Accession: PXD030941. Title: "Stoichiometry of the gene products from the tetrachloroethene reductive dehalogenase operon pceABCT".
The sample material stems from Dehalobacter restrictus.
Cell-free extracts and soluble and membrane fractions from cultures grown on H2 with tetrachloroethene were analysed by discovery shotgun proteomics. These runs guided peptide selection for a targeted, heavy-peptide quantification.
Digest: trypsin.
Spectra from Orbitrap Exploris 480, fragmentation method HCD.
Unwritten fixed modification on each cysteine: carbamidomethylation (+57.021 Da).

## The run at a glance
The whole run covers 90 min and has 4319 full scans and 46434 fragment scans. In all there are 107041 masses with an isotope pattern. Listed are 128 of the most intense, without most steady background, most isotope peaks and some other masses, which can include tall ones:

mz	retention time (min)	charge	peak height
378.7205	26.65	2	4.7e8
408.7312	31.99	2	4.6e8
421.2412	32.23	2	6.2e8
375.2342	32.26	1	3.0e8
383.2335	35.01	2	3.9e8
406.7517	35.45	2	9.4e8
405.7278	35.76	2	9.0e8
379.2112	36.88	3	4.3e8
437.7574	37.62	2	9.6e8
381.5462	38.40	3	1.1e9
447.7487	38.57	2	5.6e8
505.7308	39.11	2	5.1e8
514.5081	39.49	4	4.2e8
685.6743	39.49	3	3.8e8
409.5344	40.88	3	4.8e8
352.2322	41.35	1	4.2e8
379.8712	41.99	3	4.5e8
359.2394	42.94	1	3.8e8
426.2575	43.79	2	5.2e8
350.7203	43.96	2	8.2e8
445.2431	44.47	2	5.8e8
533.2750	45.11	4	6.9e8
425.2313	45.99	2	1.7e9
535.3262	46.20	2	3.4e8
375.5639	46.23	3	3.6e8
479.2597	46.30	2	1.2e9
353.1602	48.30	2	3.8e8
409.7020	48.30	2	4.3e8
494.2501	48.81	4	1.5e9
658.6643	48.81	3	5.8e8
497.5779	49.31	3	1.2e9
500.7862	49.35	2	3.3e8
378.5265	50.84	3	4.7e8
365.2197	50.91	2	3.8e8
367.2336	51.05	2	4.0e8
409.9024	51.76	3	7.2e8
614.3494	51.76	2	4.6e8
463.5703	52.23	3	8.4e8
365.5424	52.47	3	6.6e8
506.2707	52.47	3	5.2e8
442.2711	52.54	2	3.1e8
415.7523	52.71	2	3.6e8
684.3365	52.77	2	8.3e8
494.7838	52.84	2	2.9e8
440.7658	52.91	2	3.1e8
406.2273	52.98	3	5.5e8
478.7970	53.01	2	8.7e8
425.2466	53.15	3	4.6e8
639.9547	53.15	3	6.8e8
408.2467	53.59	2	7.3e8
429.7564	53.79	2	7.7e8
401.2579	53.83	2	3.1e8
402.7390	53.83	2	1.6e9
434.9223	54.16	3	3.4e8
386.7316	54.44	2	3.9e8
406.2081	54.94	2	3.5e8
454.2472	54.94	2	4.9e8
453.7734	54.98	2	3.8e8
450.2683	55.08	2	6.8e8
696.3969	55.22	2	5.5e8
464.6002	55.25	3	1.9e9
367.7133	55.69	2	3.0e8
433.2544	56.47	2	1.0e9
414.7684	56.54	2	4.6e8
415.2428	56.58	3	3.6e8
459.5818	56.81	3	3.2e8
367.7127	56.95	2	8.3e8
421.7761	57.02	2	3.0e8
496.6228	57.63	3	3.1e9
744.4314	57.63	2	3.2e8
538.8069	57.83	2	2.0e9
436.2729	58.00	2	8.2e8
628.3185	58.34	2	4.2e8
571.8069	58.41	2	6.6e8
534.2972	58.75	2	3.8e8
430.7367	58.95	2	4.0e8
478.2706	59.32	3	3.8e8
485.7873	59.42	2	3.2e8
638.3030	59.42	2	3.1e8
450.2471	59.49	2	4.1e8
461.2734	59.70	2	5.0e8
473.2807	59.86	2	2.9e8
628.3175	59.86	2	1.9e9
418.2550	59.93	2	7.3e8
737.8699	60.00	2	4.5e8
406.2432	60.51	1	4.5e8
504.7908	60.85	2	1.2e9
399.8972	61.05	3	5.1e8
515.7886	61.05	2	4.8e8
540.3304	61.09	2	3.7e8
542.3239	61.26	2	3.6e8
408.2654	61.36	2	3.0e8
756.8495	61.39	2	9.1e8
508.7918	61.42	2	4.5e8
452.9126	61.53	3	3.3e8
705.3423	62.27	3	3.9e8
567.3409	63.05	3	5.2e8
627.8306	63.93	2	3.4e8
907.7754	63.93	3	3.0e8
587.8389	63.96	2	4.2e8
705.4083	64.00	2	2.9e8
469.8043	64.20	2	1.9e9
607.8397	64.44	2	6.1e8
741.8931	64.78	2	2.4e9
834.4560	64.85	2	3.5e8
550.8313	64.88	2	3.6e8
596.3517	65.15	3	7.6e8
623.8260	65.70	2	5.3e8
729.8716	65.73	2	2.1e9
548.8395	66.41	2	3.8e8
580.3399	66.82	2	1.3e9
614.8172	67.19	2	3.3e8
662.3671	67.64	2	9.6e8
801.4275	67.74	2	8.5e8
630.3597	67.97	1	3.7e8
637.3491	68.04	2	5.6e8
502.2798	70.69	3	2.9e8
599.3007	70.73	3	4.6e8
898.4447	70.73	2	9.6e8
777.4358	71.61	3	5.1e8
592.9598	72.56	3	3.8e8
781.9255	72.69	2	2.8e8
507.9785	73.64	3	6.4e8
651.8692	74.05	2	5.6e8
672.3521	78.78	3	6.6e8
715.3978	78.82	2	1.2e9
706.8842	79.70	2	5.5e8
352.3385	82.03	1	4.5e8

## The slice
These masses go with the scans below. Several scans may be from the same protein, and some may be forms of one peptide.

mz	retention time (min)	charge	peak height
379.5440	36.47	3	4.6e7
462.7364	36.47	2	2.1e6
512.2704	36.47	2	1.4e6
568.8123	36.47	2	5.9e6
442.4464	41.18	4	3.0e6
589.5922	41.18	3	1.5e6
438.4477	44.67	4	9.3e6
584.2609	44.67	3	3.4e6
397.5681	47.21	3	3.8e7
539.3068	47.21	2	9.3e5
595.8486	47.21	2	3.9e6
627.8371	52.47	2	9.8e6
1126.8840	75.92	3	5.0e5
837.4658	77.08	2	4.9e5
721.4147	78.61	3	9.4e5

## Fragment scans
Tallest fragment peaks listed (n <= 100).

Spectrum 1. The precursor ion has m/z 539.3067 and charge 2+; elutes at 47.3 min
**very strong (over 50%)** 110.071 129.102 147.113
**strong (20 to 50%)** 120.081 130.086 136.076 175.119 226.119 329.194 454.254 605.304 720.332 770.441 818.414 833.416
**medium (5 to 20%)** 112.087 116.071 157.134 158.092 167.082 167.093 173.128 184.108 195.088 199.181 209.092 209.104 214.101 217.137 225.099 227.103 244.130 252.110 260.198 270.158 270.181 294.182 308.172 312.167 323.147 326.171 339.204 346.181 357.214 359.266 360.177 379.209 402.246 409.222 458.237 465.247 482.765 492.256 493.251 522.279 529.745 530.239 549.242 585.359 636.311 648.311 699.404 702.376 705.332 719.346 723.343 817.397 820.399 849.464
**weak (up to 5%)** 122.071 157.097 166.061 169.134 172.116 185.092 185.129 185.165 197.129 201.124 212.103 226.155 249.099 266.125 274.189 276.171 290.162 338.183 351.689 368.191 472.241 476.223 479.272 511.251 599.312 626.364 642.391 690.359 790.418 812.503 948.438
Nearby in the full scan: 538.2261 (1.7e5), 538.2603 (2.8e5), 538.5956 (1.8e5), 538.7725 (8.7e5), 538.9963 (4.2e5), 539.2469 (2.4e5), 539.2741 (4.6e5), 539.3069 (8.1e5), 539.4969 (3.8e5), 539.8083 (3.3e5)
Suggested sequence: LGHANPEVLK
Est. probability: 99%
Source protein: Glutamate-1-semialdehyde 2,1-aminomutase (hemL, A0A857DP79)
Assignments: {"129.102": "y1-H2O", "110.071": "imm H", "147.113": "y1", "130.086": "y1-NH3", "454.254": "y8++", "770.441": "y7", "818.414": "b8", "308.172": "b3", "260.198": "y2", "493.251": "b5", "482.765": "y9++", "585.359": "y5", "699.404": "y6", "719.346": "b7", "326.171": "internal PEV", "379.209": "b4", "360.177": "b7++", "359.266": "y3", "323.147": "internal HAN", "790.418": "a8", "476.223": "b5-NH3", "290.162": "b3-H2O", "266.125": "internal GHA"}

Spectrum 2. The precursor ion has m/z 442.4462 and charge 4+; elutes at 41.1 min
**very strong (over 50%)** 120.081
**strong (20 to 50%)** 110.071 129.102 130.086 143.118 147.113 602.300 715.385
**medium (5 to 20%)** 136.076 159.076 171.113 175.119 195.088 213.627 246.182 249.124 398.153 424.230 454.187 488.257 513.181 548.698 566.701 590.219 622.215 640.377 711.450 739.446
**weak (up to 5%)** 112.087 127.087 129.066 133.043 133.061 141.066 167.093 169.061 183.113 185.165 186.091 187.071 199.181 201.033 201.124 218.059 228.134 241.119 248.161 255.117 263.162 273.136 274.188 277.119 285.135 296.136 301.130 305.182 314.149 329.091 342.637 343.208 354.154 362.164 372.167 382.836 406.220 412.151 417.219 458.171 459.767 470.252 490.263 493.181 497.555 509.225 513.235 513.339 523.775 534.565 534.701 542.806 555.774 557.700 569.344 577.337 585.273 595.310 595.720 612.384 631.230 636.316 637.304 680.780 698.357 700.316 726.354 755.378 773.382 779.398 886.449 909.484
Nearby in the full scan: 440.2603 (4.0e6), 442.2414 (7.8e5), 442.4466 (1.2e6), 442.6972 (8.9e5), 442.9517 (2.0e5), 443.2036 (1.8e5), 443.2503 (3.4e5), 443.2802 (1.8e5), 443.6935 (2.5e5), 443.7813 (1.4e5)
Suggested sequence: FEGCYHGHSDAM[+15.9949]LVK
Est. probability: 99%
Source protein: Glutamate-1-semialdehyde 2,1-aminomutase (hemL, A0A857DP79)
Assignments: {"120.081": "imm F", "147.113": "y1", "129.102": "y1-H2O", "110.071": "imm H", "130.086": "y1-NH3", "136.076": "imm Y", "249.124": "a2", "246.182": "y2", "133.043": "imm C(cam)", "277.119": "b2", "555.774": "y10++", "595.720": "b10++", "779.398": "y7", "497.555": "y13+++", "523.775": "y10-CH4SO++", "513.339": "y5-CH4SO", "637.304": "y11++", "909.484": "y9-CH4SO", "577.337": "y5"}

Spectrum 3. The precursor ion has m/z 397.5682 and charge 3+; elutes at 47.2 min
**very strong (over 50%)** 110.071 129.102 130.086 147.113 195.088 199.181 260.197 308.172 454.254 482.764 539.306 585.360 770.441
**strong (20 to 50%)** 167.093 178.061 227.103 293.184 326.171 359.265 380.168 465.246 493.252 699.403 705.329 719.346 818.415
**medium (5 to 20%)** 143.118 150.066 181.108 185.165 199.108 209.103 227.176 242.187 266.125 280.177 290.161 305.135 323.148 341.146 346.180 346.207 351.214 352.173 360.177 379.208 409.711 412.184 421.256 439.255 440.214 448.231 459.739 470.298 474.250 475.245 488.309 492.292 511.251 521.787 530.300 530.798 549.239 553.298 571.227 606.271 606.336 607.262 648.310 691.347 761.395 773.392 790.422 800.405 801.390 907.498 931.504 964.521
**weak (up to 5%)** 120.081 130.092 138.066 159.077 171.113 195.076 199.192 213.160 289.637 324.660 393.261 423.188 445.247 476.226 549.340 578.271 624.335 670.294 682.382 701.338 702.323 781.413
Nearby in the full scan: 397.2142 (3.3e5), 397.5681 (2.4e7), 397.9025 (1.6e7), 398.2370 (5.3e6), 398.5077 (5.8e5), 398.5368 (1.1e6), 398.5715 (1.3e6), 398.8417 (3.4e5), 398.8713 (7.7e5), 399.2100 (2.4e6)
Relative to scan 1, this peptide measures about 113.08 Da heavier. The two peak together, so the shorter may have broken off the longer in the ion source. The peaks in common include that scan's y1, y2, y3, y5, y6, y7, y8++ and y9++. Shifted by that mass: that scan's b3 to 421.256 (b4 here), b4 to 492.292 (b5 here), b5 to 606.336 (b6 here), b8 to 931.504 (b9 here).
Suggested sequence: ILGHANPEVLK
Est. probability: 99%
Source protein: Glutamate-1-semialdehyde 2,1-aminomutase (hemL, A0A857DP79)
Assignments: {"770.441": "y7", "147.113": "y1", "110.071": "imm H", "454.254": "y8++", "482.764": "y9++", "195.088": "internal GH", "539.306": "y10++", "129.102": "y1-H2O", "260.197": "y2", "585.360": "y5", "130.086": "y1-NH3", "308.172": "internal LGH", "199.181": "a2", "699.403": "y6", "326.171": "internal PEV", "359.265": "y3", "167.093": "internal GH-CO", "227.103": "internal PE", "380.168": "internal GHAN", "293.184": "y5++", "266.125": "internal GHA", "379.208": "internal LGHA", "606.336": "b6", "209.103": "internal HA", "242.187": "y2-H2O", "323.148": "internal HAN", "440.214": "internal NPEV", "439.255": "internal PEVL", "199.108": "internal PE-CO", "227.176": "b2", "530.798": "y10-NH3++", "931.504": "b9", "530.300": "y10-H2O++", "964.521": "y9", "412.184": "internal ANPE", "488.309": "y4", "470.298": "y4-H2O", "421.256": "b4", "341.146": "internal NPE", "185.165": "internal VL-CO", "474.250": "y9-NH3++", "181.108": "internal HA-CO", "492.292": "b5", "907.498": "y8", "143.118": "internal LG-CO", "393.261": "a4", "445.247": "y8-H2O++", "171.113": "internal LG", "682.382": "y6-NH3", "213.160": "internal VL"}

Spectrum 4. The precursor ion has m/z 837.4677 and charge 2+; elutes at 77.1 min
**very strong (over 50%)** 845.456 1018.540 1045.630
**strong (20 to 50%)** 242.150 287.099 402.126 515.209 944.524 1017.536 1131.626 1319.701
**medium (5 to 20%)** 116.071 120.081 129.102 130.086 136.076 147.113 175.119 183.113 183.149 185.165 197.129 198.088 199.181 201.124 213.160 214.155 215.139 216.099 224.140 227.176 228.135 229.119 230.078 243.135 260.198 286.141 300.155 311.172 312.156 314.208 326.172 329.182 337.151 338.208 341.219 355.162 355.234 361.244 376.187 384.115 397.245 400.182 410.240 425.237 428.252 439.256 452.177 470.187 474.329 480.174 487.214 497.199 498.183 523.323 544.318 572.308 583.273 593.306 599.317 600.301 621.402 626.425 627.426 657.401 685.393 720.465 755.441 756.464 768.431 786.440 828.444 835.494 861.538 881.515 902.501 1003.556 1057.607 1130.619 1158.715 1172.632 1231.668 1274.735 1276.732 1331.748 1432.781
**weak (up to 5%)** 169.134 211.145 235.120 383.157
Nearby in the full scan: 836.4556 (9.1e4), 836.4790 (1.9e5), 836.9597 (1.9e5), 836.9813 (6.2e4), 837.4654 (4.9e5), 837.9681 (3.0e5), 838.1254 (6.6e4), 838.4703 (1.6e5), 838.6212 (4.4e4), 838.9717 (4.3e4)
Suggested sequence: QLIFDLVPSIEMIR
Est. probability: 99%
Source protein: Glutamate-1-semialdehyde 2,1-aminomutase (hemL, A0A857DP79)
Assignments: {"845.456": "y7", "1319.701": "y11", "242.150": "b2", "944.524": "y8", "214.155": "a2", "120.081": "imm F", "1172.632": "y10", "600.301": "b5-NH3", "376.187": "internal IFD", "425.237": "internal DLVP", "355.234": "b3", "1057.607": "y9", "175.119": "y1", "224.140": "b2-H2O", "338.208": "b3-NH3", "1432.781": "y12", "397.245": "internal LVPS", "599.317": "b5-H2O"}

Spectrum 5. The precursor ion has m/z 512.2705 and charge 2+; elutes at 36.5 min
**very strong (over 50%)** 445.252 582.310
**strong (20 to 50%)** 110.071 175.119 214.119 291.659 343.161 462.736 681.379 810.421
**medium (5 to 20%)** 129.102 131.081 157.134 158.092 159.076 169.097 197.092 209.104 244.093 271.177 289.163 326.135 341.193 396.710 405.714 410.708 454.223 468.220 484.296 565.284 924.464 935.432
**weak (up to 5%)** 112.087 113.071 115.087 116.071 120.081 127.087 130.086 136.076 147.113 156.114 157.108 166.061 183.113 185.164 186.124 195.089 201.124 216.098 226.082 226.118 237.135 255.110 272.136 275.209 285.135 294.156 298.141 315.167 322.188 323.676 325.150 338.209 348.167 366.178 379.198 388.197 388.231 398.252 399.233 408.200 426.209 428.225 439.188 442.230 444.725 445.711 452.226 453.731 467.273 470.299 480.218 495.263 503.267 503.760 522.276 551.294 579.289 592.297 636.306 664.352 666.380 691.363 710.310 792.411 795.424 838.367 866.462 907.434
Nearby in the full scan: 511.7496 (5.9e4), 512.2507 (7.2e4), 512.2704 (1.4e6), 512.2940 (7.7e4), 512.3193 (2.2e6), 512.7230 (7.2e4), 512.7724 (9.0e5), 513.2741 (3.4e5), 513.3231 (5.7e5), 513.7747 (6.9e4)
Suggested sequence: VNEVHGVNR
Est. probability: 99%
Source protein: GMP synthase [glutamine-hydrolyzing] (guaA, A0A857DLK2)
Assignments: {"582.310": "y5", "445.252": "y4", "343.161": "b3", "175.119": "y1", "291.659": "y5++", "214.119": "b2", "681.379": "y6", "110.071": "imm H", "810.421": "y7", "462.736": "y8++", "244.093": "internal NE", "924.464": "y8", "396.710": "y7-H2O++", "326.135": "b3-NH3", "341.193": "y6++", "197.092": "b2-NH3", "158.092": "y1-NH3", "565.284": "y5-NH3", "454.223": "y8-NH3++", "289.163": "y2", "405.714": "y7++", "388.231": "y3", "237.135": "internal VH", "216.098": "internal NE-CO", "186.124": "a2", "112.087": "imm R-NH3", "792.411": "y7-H2O", "503.760": "p-NH3++", "272.136": "y2-NH3", "579.289": "b5", "551.294": "a5", "226.082": "internal NE-H2O", "366.178": "internal EVH", "480.218": "internal NEVH", "428.225": "y4-NH3", "315.167": "a3", "636.306": "b6", "503.267": "p-H2O++", "157.108": "y1-H2O", "907.434": "y8-NH3", "195.089": "internal HG", "442.230": "b4", "294.156": "internal VHG", "325.150": "b3-H2O", "664.352": "y6-NH3", "348.167": "internal EVH-H2O", "408.200": "internal HGVN", "453.731": "y8-H2O++"}

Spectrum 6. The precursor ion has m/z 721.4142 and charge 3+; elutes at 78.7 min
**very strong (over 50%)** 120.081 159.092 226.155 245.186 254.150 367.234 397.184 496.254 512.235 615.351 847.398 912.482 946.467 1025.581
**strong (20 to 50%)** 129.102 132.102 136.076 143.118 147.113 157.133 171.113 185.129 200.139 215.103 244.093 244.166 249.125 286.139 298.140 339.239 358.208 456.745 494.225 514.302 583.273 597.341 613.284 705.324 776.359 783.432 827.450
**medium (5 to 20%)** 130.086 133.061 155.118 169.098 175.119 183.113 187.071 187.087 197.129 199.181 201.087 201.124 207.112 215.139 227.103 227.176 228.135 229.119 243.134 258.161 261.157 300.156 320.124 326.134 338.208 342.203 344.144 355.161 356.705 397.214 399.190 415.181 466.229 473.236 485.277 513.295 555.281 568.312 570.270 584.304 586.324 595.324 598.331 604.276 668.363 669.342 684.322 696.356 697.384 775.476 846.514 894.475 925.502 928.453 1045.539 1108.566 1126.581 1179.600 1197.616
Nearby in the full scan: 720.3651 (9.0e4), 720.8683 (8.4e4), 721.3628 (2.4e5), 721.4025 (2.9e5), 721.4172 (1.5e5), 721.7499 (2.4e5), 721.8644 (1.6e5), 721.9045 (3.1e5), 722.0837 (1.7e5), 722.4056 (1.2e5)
Suggested sequence: DQVAAVIVELVPANMGVVLPK
Est. probability: 80%
Source protein: Glutamate-1-semialdehyde 2,1-aminomutase (hemL, A0A857DP79), if the peptide is right
Assignments: {"1025.581": "y10", "226.155": "y2-H2O", "339.239": "y3-H2O", "244.093": "b2", "147.113": "y1", "244.166": "y2", "129.102": "y1-H2O", "584.304": "b6", "925.502": "b9", "513.295": "y10++", "697.384": "b7", "130.086": "y1-NH3", "326.134": "b3-NH3"}

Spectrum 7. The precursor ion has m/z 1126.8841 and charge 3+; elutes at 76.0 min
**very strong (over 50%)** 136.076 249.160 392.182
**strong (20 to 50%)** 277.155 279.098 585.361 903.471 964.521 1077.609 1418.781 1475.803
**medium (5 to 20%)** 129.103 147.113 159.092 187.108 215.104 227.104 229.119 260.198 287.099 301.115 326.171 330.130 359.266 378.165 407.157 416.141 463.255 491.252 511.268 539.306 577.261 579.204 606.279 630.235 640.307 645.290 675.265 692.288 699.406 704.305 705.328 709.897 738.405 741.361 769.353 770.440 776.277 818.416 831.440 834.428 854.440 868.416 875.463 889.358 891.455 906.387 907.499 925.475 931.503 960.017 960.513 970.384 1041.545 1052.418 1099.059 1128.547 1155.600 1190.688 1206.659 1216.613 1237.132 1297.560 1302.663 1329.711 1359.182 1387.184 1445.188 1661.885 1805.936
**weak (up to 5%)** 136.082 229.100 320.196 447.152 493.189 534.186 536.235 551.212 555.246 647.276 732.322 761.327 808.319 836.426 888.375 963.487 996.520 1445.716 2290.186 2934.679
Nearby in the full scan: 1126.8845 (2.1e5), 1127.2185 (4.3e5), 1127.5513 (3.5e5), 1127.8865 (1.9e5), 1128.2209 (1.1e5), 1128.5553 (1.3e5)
Relative to scan 3, this peptide measures about 2187.95 Da heavier. Shared peaks include that scan's y2, y3, y5, y6, y7, y8, y9 and y10++. Shifted by that mass, divided by the ion's charge: that scan's y5++ to 1387.184 (y25++ here).
Suggested sequence: LYDVDGNEYIDYIGSWGPMILGHANPEVLK
Est. probability: 99%
Source protein: Glutamate-1-semialdehyde 2,1-aminomutase (hemL, A0A857DP79)
Assignments: {"392.182": "b3", "249.160": "a2", "136.076": "imm Y", "964.521": "y9", "1077.609": "y10", "585.361": "y5", "1475.803": "y14", "277.155": "b2", "1418.781": "y13", "903.471": "y17++", "279.098": "internal YD", "738.405": "y14++", "709.897": "y13++", "907.499": "y8", "699.406": "y6", "159.092": "imm W", "770.440": "y7", "260.198": "y2", "1041.545": "y19++", "1805.936": "y17", "1099.059": "y20++", "187.108": "internal DV-CO", "416.141": "internal DGNE", "960.513": "y18++ iso1", "463.255": "a4", "906.387": "b8", "1190.688": "y11", "147.113": "y1", "889.358": "b8-NH3", "831.440": "y15++", "1237.132": "y22++", "1155.600": "y21++", "359.266": "y3", "960.017": "y18++", "1387.184": "y25++", "215.104": "internal DV", "606.279": "b5", "1052.418": "b9-NH3", "1661.885": "y15", "129.103": "y1-H2O", "539.306": "y10++", "301.115": "internal GNE", "326.171": "internal PEV", "645.290": "b6-H2O", "407.157": "internal NEY", "330.130": "internal DVD", "491.252": "b4", "1297.560": "b11", "227.104": "internal PE", "378.165": "internal YDV", "287.099": "internal DGN", "229.119": "internal ID", "229.100": "internal PM", "888.375": "b8-H2O", "493.189": "internal YDVD", "555.246": "internal YIDY"}

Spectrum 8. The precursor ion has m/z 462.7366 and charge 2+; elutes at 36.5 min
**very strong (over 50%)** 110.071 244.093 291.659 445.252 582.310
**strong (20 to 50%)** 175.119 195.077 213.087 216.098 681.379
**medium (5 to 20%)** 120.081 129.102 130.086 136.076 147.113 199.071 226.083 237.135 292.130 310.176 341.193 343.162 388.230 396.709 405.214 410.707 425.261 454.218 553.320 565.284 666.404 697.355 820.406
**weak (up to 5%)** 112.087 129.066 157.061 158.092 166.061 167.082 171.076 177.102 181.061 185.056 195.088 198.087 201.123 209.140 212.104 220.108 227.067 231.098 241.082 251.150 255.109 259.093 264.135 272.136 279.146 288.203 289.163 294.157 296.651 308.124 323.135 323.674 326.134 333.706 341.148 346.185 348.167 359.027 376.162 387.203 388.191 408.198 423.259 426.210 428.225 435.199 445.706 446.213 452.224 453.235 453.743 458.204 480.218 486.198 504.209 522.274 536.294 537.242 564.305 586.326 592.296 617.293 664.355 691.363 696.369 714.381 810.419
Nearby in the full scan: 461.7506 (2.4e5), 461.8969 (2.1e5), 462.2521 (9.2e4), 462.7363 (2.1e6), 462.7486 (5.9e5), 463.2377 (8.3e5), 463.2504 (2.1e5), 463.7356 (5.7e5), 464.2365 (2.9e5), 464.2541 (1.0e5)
Compared with scan 5, the neutral mass is about 99.07 Da lighter. The two peak together, so the shorter may have broken off the longer in the ion source. The peaks in common include scan 5's y2, y3, y4, y5, y5++, y6, y6++ and y7. Shifted by that mass: scan 5's b3 to 244.093 (b2 here), b4 to 343.162 (b3 here), b5 to 480.218 (b4 here), b6 to 537.242 (b5 here).
Suggested sequence: NEVHGVNR
Est. probability: 99%
Source protein: GMP synthase [glutamine-hydrolyzing] (guaA, A0A857DLK2)
Assignments: {"582.310": "y5", "445.252": "y4", "291.659": "y5++", "110.071": "imm H", "244.093": "b2", "681.379": "y6", "216.098": "a2", "175.119": "y1", "341.193": "y6++", "226.083": "b2-H2O", "343.162": "b3", "565.284": "y5-NH3", "237.135": "internal VH", "396.709": "y7-H2O++", "454.218": "p-NH3++", "388.230": "y3", "428.225": "y4-NH3", "272.136": "y2-NH3", "195.088": "internal HG", "289.163": "y2", "227.067": "b2-NH3", "294.157": "internal VHG", "158.092": "y1-NH3", "112.087": "imm R-NH3", "810.419": "y7", "209.140": "internal VH-CO", "326.134": "b3-NH3", "408.198": "internal HGVN", "664.355": "y6-NH3", "480.218": "b4", "452.224": "a4", "537.242": "b5"}

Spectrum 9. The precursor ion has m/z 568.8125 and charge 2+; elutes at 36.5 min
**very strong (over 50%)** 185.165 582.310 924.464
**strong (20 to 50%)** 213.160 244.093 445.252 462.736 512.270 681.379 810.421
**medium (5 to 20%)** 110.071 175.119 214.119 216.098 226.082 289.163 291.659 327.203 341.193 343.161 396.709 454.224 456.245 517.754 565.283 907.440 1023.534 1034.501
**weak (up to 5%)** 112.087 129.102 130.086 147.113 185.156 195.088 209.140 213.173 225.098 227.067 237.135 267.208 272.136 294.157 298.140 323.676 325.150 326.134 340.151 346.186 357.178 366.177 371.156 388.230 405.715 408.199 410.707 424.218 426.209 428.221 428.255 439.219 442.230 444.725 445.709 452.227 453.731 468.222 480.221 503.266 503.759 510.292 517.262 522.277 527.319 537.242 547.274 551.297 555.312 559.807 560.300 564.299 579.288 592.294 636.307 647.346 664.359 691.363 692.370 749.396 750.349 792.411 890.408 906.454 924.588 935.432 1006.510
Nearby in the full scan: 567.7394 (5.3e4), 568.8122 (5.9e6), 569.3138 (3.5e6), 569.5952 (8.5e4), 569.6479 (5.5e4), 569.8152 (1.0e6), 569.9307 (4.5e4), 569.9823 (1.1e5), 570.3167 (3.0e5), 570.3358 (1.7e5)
Relative to scan 5, the neutral mass is about 113.08 Da heavier. The two peak together, so the shorter may have broken off the longer in the ion source. Recurring here: scan 5's y5, y5++, y6, y6++, y7, y7++, y8 and y8++. Shifted by that mass: scan 5's b2 to 327.203 (b3 here), b3 to 456.245 (b4 here), b4 to 555.312 (b5 here), b5 to 692.370 (b6 here), b6 to 749.396 (b7 here).
Suggested sequence: IVNEVHGVNR
Est. probability: 99%
Source protein: GMP synthase [glutamine-hydrolyzing] (guaA, A0A857DLK2)
Assignments: {"924.464": "y8", "582.310": "y5", "185.165": "a2", "445.252": "y4", "681.379": "y6", "462.736": "y8++", "213.160": "b2", "244.093": "internal NE", "810.421": "y7", "512.270": "y9++", "291.659": "y5++", "343.161": "internal VNE", "327.203": "b3", "456.245": "b4", "1023.534": "y9", "907.440": "y8-NH3", "110.071": "imm H", "175.119": "y1", "396.709": "y7-H2O++", "341.193": "y6++", "565.283": "y5-NH3", "214.119": "internal VN", "454.224": "y8-NH3++", "216.098": "internal NE-CO", "289.163": "y2", "226.082": "internal NE-H2O", "792.411": "y7-H2O", "560.300": "p-NH3++", "692.370": "b6", "405.715": "y7++", "272.136": "y2-NH3", "503.759": "y9-NH3++", "388.230": "y3", "480.221": "internal NEVH", "664.359": "y6-NH3", "294.157": "internal VHG", "237.135": "internal VH", "555.312": "b5", "906.454": "y8-H2O", "442.230": "internal VNEV", "195.088": "internal HG", "408.199": "internal HGVN", "527.319": "a5", "453.731": "y8-H2O++", "325.150": "internal VNE-H2O", "439.219": "b4-NH3", "366.177": "internal EVH", "112.087": "imm R-NH3", "559.807": "p-H2O++", "749.396": "b7", "503.266": "y9-H2O++", "1006.510": "y9-NH3", "428.221": "y4-NH3", "209.140": "internal VH-CO"}

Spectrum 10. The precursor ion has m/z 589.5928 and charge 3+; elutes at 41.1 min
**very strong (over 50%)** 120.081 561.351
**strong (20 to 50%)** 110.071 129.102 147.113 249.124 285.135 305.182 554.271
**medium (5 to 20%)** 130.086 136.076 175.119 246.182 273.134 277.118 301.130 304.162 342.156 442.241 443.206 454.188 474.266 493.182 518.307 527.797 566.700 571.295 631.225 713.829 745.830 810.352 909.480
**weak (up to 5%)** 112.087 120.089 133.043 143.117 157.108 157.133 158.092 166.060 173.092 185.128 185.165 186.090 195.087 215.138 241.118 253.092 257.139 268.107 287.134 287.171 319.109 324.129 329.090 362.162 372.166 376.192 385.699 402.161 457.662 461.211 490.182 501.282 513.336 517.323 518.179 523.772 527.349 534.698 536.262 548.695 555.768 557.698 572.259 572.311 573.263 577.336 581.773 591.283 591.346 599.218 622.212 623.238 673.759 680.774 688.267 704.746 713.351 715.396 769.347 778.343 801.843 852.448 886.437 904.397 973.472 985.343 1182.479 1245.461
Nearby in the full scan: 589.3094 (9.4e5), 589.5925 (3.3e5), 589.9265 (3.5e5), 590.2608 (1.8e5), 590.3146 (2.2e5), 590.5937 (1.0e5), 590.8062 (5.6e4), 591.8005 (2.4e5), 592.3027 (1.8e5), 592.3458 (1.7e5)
Same neutral mass as scan 2, in a different charge state and at about the same time. Shared peaks include that scan's b2, y1, y2, y5 and y10++.
Suggested sequence: FEGCYHGHSDAM[+15.9949]LVK
Est. probability: 99%
Source protein: Glutamate-1-semialdehyde 2,1-aminomutase (hemL, A0A857DP79)
Assignments: {"120.081": "imm F", "110.071": "imm H", "249.124": "a2", "147.113": "y1", "129.102": "y1-H2O", "130.086": "y1-NH3", "713.829": "y13-CH4SO++", "277.118": "b2", "246.182": "y2", "745.830": "y13++", "909.480": "y9-CH4SO", "136.076": "imm Y", "810.352": "y14++", "973.472": "y9", "715.396": "y7-CH4SO", "555.768": "y10++", "518.179": "internal GCYH", "513.336": "y5-CH4SO", "523.772": "y10-CH4SO++", "577.336": "y5", "801.843": "y14-NH3++", "133.043": "imm C(cam)", "704.746": "b12++"}

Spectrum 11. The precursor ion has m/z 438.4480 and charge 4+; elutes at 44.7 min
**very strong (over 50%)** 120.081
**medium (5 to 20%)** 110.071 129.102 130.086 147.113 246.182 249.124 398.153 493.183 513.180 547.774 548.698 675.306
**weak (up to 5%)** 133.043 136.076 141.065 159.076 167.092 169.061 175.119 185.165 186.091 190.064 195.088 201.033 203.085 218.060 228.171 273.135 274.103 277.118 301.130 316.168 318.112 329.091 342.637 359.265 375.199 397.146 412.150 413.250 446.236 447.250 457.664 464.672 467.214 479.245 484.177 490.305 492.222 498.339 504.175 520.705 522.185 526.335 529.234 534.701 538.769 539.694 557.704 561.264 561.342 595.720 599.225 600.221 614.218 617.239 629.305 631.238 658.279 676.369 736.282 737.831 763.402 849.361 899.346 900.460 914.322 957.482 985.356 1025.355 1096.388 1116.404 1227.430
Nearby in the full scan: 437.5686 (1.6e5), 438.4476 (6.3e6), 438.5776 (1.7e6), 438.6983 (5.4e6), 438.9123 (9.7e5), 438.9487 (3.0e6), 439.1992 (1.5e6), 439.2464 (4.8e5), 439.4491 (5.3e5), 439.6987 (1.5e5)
Against scan 2, the neutral mass is about 15.99 Da lighter. The peaks in common include that scan's b2, b10++, y1 and y2. Shifted by that mass, divided by the ion's charge: that scan's y5 to 561.342, y7 to 763.402, y10++ to 547.774, y11++ to 629.305, y13+++ to 492.222.
Suggested sequence: FEGCYHGHSDAMLVK
Est. probability: 99%
Source protein: Glutamate-1-semialdehyde 2,1-aminomutase (hemL, A0A857DP79)
Assignments: {"120.081": "imm F", "147.113": "y1", "129.102": "y1-H2O", "130.086": "y1-NH3", "249.124": "a2", "110.071": "imm H", "246.182": "y2", "547.774": "y10++", "631.238": "b11++", "136.076": "imm Y", "595.720": "b10++", "301.130": "internal YH", "277.118": "b2", "133.043": "imm C(cam)", "195.088": "internal HG", "763.402": "y7", "359.265": "y3", "561.342": "y5", "629.305": "y11++", "218.060": "internal GC", "479.245": "y9++", "492.222": "y13+++", "957.482": "y9", "538.769": "y10-H2O++", "490.305": "y4", "167.092": "internal HG-CO", "316.168": "internal AML", "676.369": "y6", "737.831": "y13++", "397.146": "internal GHSD", "190.064": "internal GC-CO", "318.112": "internal DAM", "900.460": "y8", "203.085": "internal AM", "274.103": "internal SDA", "273.135": "internal YH-CO"}
Probably co-isolated: KVGQILNDAAER, 3+, precursor 438.58. Ions: y1 175.119, b2 228.171, y3 375.199, b4 413.250, y4 446.236, b5 526.335, y5 561.264, y6 675.306

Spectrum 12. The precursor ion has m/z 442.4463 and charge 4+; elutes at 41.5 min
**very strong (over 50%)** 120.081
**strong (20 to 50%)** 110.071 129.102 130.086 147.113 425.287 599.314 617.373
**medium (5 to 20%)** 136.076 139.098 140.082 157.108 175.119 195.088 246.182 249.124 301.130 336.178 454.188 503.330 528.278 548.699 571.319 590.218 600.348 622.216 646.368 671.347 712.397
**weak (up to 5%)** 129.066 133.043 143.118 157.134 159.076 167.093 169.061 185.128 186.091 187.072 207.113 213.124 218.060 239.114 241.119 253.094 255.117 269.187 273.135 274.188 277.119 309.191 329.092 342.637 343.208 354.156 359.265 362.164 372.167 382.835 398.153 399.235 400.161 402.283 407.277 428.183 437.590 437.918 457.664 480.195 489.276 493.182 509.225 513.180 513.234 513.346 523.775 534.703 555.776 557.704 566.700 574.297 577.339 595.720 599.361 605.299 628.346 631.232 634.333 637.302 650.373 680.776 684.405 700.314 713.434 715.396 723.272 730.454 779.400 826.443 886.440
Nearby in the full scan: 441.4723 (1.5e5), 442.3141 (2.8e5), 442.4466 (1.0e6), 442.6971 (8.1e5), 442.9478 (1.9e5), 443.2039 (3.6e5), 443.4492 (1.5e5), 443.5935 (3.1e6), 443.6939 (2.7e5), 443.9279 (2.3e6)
The same precursor as scan 2 and at about the same time. Recurring here: scan 2's b2, b10++, y1, y2, y5, y7, y10++ and y11++.
Suggested sequence: FEGCYHGHSDAM[+15.9949]LVK
Est. probability: 99%
Source protein: Glutamate-1-semialdehyde 2,1-aminomutase (hemL, A0A857DP79)
Assignments: {"120.081": "imm F", "110.071": "imm H", "129.102": "y1-H2O", "147.113": "y1", "130.086": "y1-NH3", "136.076": "imm Y", "249.124": "a2", "246.182": "y2", "133.043": "imm C(cam)", "489.276": "y4-NH3", "523.775": "y10-CH4SO++", "715.396": "y7-CH4SO", "277.119": "b2", "637.302": "y11++", "555.776": "y10++", "595.720": "b10++", "779.400": "y7", "359.265": "y3", "577.339": "y5"}

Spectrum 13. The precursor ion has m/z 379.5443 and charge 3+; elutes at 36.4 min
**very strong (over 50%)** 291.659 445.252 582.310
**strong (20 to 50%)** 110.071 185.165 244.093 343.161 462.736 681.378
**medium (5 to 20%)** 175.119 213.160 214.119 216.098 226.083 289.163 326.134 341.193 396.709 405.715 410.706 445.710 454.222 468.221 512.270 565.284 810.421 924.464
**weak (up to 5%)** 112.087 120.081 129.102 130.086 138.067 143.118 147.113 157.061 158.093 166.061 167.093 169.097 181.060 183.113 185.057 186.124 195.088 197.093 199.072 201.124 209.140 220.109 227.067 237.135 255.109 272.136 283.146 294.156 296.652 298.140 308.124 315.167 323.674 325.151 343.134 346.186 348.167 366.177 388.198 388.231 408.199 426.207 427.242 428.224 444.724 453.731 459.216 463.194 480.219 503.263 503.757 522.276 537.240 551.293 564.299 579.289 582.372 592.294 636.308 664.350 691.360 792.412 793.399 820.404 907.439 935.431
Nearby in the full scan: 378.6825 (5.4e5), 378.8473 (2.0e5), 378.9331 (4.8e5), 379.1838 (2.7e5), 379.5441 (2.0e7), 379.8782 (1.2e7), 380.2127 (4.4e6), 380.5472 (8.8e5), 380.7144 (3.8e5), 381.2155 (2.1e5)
Same neutral mass as scan 9, in a different charge state and at about the same time. The peaks in common include scan 9's y5++, y6, y6++, y7, y7++, y8, y8++ and y9++.
Suggested sequence: IVNEVHGVNR
Est. probability: 99%
Source protein: GMP synthase [glutamine-hydrolyzing] (guaA, A0A857DLK2)
Assignments: {"582.310": "y5", "445.252": "y4", "291.659": "y5++", "185.165": "a2", "681.378": "y6", "110.071": "imm H", "244.093": "internal NE", "462.736": "y8++", "343.161": "internal VNE", "214.119": "internal VN", "341.193": "y6++", "512.270": "y9++", "810.421": "y7", "216.098": "internal NE-CO", "396.709": "y7-H2O++", "175.119": "y1", "454.222": "y8-NH3++", "565.284": "y5-NH3", "924.464": "y8", "213.160": "b2", "226.083": "internal NE-H2O", "405.715": "y7++", "289.163": "y2", "237.135": "internal VH", "388.231": "y3", "272.136": "y2-NH3", "503.757": "y9-NH3++", "480.219": "internal NEVH", "428.224": "y4-NH3", "195.088": "internal HG", "294.156": "internal VHG", "186.124": "internal VN-CO", "209.140": "internal VH-CO", "348.167": "internal EVH-H2O", "112.087": "imm R-NH3", "158.093": "y1-NH3", "408.199": "internal HGVN", "325.151": "internal VNE-H2O", "453.731": "y8-H2O++", "664.350": "y6-NH3", "792.412": "y7-H2O", "366.177": "internal EVH", "167.093": "internal HG-CO", "793.399": "y7-NH3", "503.263": "y9-H2O++", "907.439": "y8-NH3", "283.146": "y5-NH3++", "427.242": "y4-H2O"}

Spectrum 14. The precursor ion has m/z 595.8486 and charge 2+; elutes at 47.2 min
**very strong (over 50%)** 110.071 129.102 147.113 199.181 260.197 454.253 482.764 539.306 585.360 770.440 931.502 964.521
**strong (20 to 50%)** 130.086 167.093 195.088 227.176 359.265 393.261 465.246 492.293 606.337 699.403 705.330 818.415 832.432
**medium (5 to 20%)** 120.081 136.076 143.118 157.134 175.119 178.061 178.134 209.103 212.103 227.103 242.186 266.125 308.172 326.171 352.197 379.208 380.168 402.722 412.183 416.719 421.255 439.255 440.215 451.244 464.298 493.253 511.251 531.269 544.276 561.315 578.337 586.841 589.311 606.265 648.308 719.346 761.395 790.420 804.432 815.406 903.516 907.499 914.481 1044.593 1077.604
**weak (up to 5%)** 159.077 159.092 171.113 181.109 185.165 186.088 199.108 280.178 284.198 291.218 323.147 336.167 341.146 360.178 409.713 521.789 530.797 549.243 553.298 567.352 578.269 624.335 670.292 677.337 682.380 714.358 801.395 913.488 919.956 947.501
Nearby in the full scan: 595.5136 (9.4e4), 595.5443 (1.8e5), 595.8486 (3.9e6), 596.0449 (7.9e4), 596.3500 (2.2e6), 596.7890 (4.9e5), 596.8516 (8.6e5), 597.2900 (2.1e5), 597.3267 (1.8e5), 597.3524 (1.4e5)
The same neutral mass as scan 3, at another charge and at about the same time. Shared peaks include scan 3's y5, y6, y7, y8, y8++, y9, y9++ and y10++.
Suggested sequence: ILGHANPEVLK
Est. probability: 99%
Source protein: Glutamate-1-semialdehyde 2,1-aminomutase (hemL, A0A857DP79)
Assignments: {"770.440": "y7", "482.764": "y9++", "147.113": "y1", "964.521": "y9", "199.181": "a2", "454.253": "y8++", "129.102": "y1-H2O", "539.306": "y10++", "585.360": "y5", "260.197": "y2", "110.071": "imm H", "931.502": "b9", "130.086": "y1-NH3", "606.337": "b6", "832.432": "b8", "699.403": "y6", "195.088": "internal GH", "167.093": "internal GH-CO", "393.261": "a4", "359.265": "y3", "492.293": "b5", "227.176": "b2", "380.168": "internal GHAN", "421.255": "b4", "326.171": "internal PEV", "416.719": "b8++", "227.103": "internal PE", "907.499": "y8", "266.125": "internal GHA", "308.172": "internal LGH", "379.208": "internal LGHA", "1077.604": "y10", "440.215": "internal NPEV", "143.118": "internal LG-CO", "1044.593": "b10", "578.337": "a6", "464.298": "a5", "209.103": "internal HA", "242.186": "y2-H2O", "589.311": "b6-NH3", "439.255": "internal PEVL", "815.406": "b8-NH3", "412.183": "internal ANPE", "212.103": "internal NP", "914.481": "b9-NH3", "804.432": "a8", "352.197": "b7++", "586.841": "p-H2O++", "323.147": "internal HAN", "171.113": "internal LG", "284.198": "b3", "341.146": "internal NPE", "199.108": "internal PE-CO", "530.797": "y10-NH3++", "682.380": "y6-NH3", "947.501": "y9-NH3", "186.088": "internal AN", "567.352": "y5-H2O", "913.488": "b9-H2O", "181.109": "internal HA-CO"}

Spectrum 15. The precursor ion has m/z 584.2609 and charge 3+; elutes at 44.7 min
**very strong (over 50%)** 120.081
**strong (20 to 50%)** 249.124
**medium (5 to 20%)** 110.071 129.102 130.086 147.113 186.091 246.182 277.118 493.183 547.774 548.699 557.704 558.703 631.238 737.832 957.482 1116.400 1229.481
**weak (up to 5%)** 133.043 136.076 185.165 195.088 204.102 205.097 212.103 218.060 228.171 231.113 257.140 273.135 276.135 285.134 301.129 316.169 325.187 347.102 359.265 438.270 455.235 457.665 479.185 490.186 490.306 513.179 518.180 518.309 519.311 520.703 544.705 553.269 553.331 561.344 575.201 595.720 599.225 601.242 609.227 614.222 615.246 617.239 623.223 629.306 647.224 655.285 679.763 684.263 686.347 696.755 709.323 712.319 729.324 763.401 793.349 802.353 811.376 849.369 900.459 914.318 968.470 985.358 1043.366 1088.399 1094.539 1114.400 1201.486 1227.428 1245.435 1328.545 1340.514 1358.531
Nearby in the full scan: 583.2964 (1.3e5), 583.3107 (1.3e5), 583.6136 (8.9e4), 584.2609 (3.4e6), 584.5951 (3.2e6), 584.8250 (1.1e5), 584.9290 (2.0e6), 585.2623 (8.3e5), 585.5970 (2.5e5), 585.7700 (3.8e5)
The same neutral mass as scan 11, in a different charge state and at about the same time. Recurring here: that scan's y4, y5, y7, y8, y9, y10++, y11++ and y13++.
Suggested sequence: FEGCYHGHSDAMLVK
Est. probability: 99%
Source protein: Glutamate-1-semialdehyde 2,1-aminomutase (hemL, A0A857DP79)
Assignments: {"120.081": "imm F", "249.124": "a2", "147.113": "y1", "129.102": "y1-H2O", "130.086": "y1-NH3", "110.071": "imm H", "737.832": "y13++", "246.182": "y2", "277.118": "b2", "631.238": "b11++", "957.482": "y9", "547.774": "y10++", "763.401": "y7", "802.353": "y14++", "900.459": "y8", "136.076": "imm Y", "793.349": "y14-H2O++", "561.344": "y5", "1094.539": "y10", "218.060": "internal GC", "359.265": "y3", "595.720": "b10++", "518.180": "internal GCYH", "629.306": "y11++", "490.306": "y4", "195.088": "internal HG", "228.171": "y2-H2O", "301.129": "internal YH", "347.102": "internal EGC", "696.755": "b12++", "133.043": "imm C(cam)", "316.169": "internal AML", "729.324": "y13-NH3++", "273.135": "internal YH-CO", "709.323": "y12++"}

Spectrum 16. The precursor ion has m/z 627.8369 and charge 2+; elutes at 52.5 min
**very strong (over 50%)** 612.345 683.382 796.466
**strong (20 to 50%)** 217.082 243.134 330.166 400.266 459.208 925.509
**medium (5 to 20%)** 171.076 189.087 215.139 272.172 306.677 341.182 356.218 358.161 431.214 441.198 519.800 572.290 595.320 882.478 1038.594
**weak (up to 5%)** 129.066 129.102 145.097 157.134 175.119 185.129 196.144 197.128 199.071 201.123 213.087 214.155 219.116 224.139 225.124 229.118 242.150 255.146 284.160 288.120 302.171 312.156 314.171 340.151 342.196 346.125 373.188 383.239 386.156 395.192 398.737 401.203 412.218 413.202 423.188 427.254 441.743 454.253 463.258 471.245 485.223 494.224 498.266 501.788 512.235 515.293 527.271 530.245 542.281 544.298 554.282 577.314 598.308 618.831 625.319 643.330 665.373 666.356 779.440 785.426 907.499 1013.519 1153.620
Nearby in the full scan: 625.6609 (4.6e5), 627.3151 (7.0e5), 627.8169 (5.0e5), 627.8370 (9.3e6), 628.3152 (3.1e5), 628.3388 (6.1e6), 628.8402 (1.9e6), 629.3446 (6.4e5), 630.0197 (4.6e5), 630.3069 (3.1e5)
Suggested sequence: QLMPGGVNSPVR
Est. probability: 85%
Source protein: Glutamate-1-semialdehyde 2,1-aminomutase (hemL, A0A857DP79)
Assignments: {"882.478": "y9", "214.155": "a2", "242.150": "b2", "441.743": "y9++", "175.119": "y1", "1013.519": "y10", "785.426": "y8", "224.139": "b2-H2O", "373.188": "b3", "618.831": "p-H2O++", "225.124": "b2-NH3"}

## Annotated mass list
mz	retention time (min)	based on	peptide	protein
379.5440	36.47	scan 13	IVNEVHGVNR	guaA
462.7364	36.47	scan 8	NEVHGVNR	guaA
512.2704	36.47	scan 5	VNEVHGVNR	guaA
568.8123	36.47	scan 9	IVNEVHGVNR	guaA
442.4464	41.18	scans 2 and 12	FEGCYHGHSDAM[+15.9949]LVK	hemL
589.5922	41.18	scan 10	FEGCYHGHSDAM[+15.9949]LVK	hemL
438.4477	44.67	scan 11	FEGCYHGHSDAMLVK	hemL
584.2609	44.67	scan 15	FEGCYHGHSDAMLVK	hemL
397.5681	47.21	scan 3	ILGHANPEVLK	hemL
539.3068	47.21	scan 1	LGHANPEVLK	hemL
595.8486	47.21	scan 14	ILGHANPEVLK	hemL
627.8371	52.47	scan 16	QLMPGGVNSPVR	hemL
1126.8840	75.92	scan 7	LYDVDGNEYIDYIGSWGPMILGHANPEVLK	hemL
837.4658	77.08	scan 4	QLIFDLVPSIEMIR	hemL
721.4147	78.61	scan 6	DQVAAVIVELVPANMGVVLPK (uncertain)	hemL, if the peptide is right

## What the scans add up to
- Scans 1, 2, 3, 4, 7, 10, 11, 12, 14, 15 and 16: 6 peptides of Glutamate-1-semialdehyde 2,1-aminomutase (hemL, A0A857DP79). These scans cover residues 12-23, 43-72, 96-109 and 137-151 of its 425 residues. Scan 6 may belong here too.
- Scans 5, 8, 9 and 13: 3 peptides of GMP synthase [glutamine-hydrolyzing] (guaA, A0A857DLK2). These scans cover residues 485-494 of its 510 residues.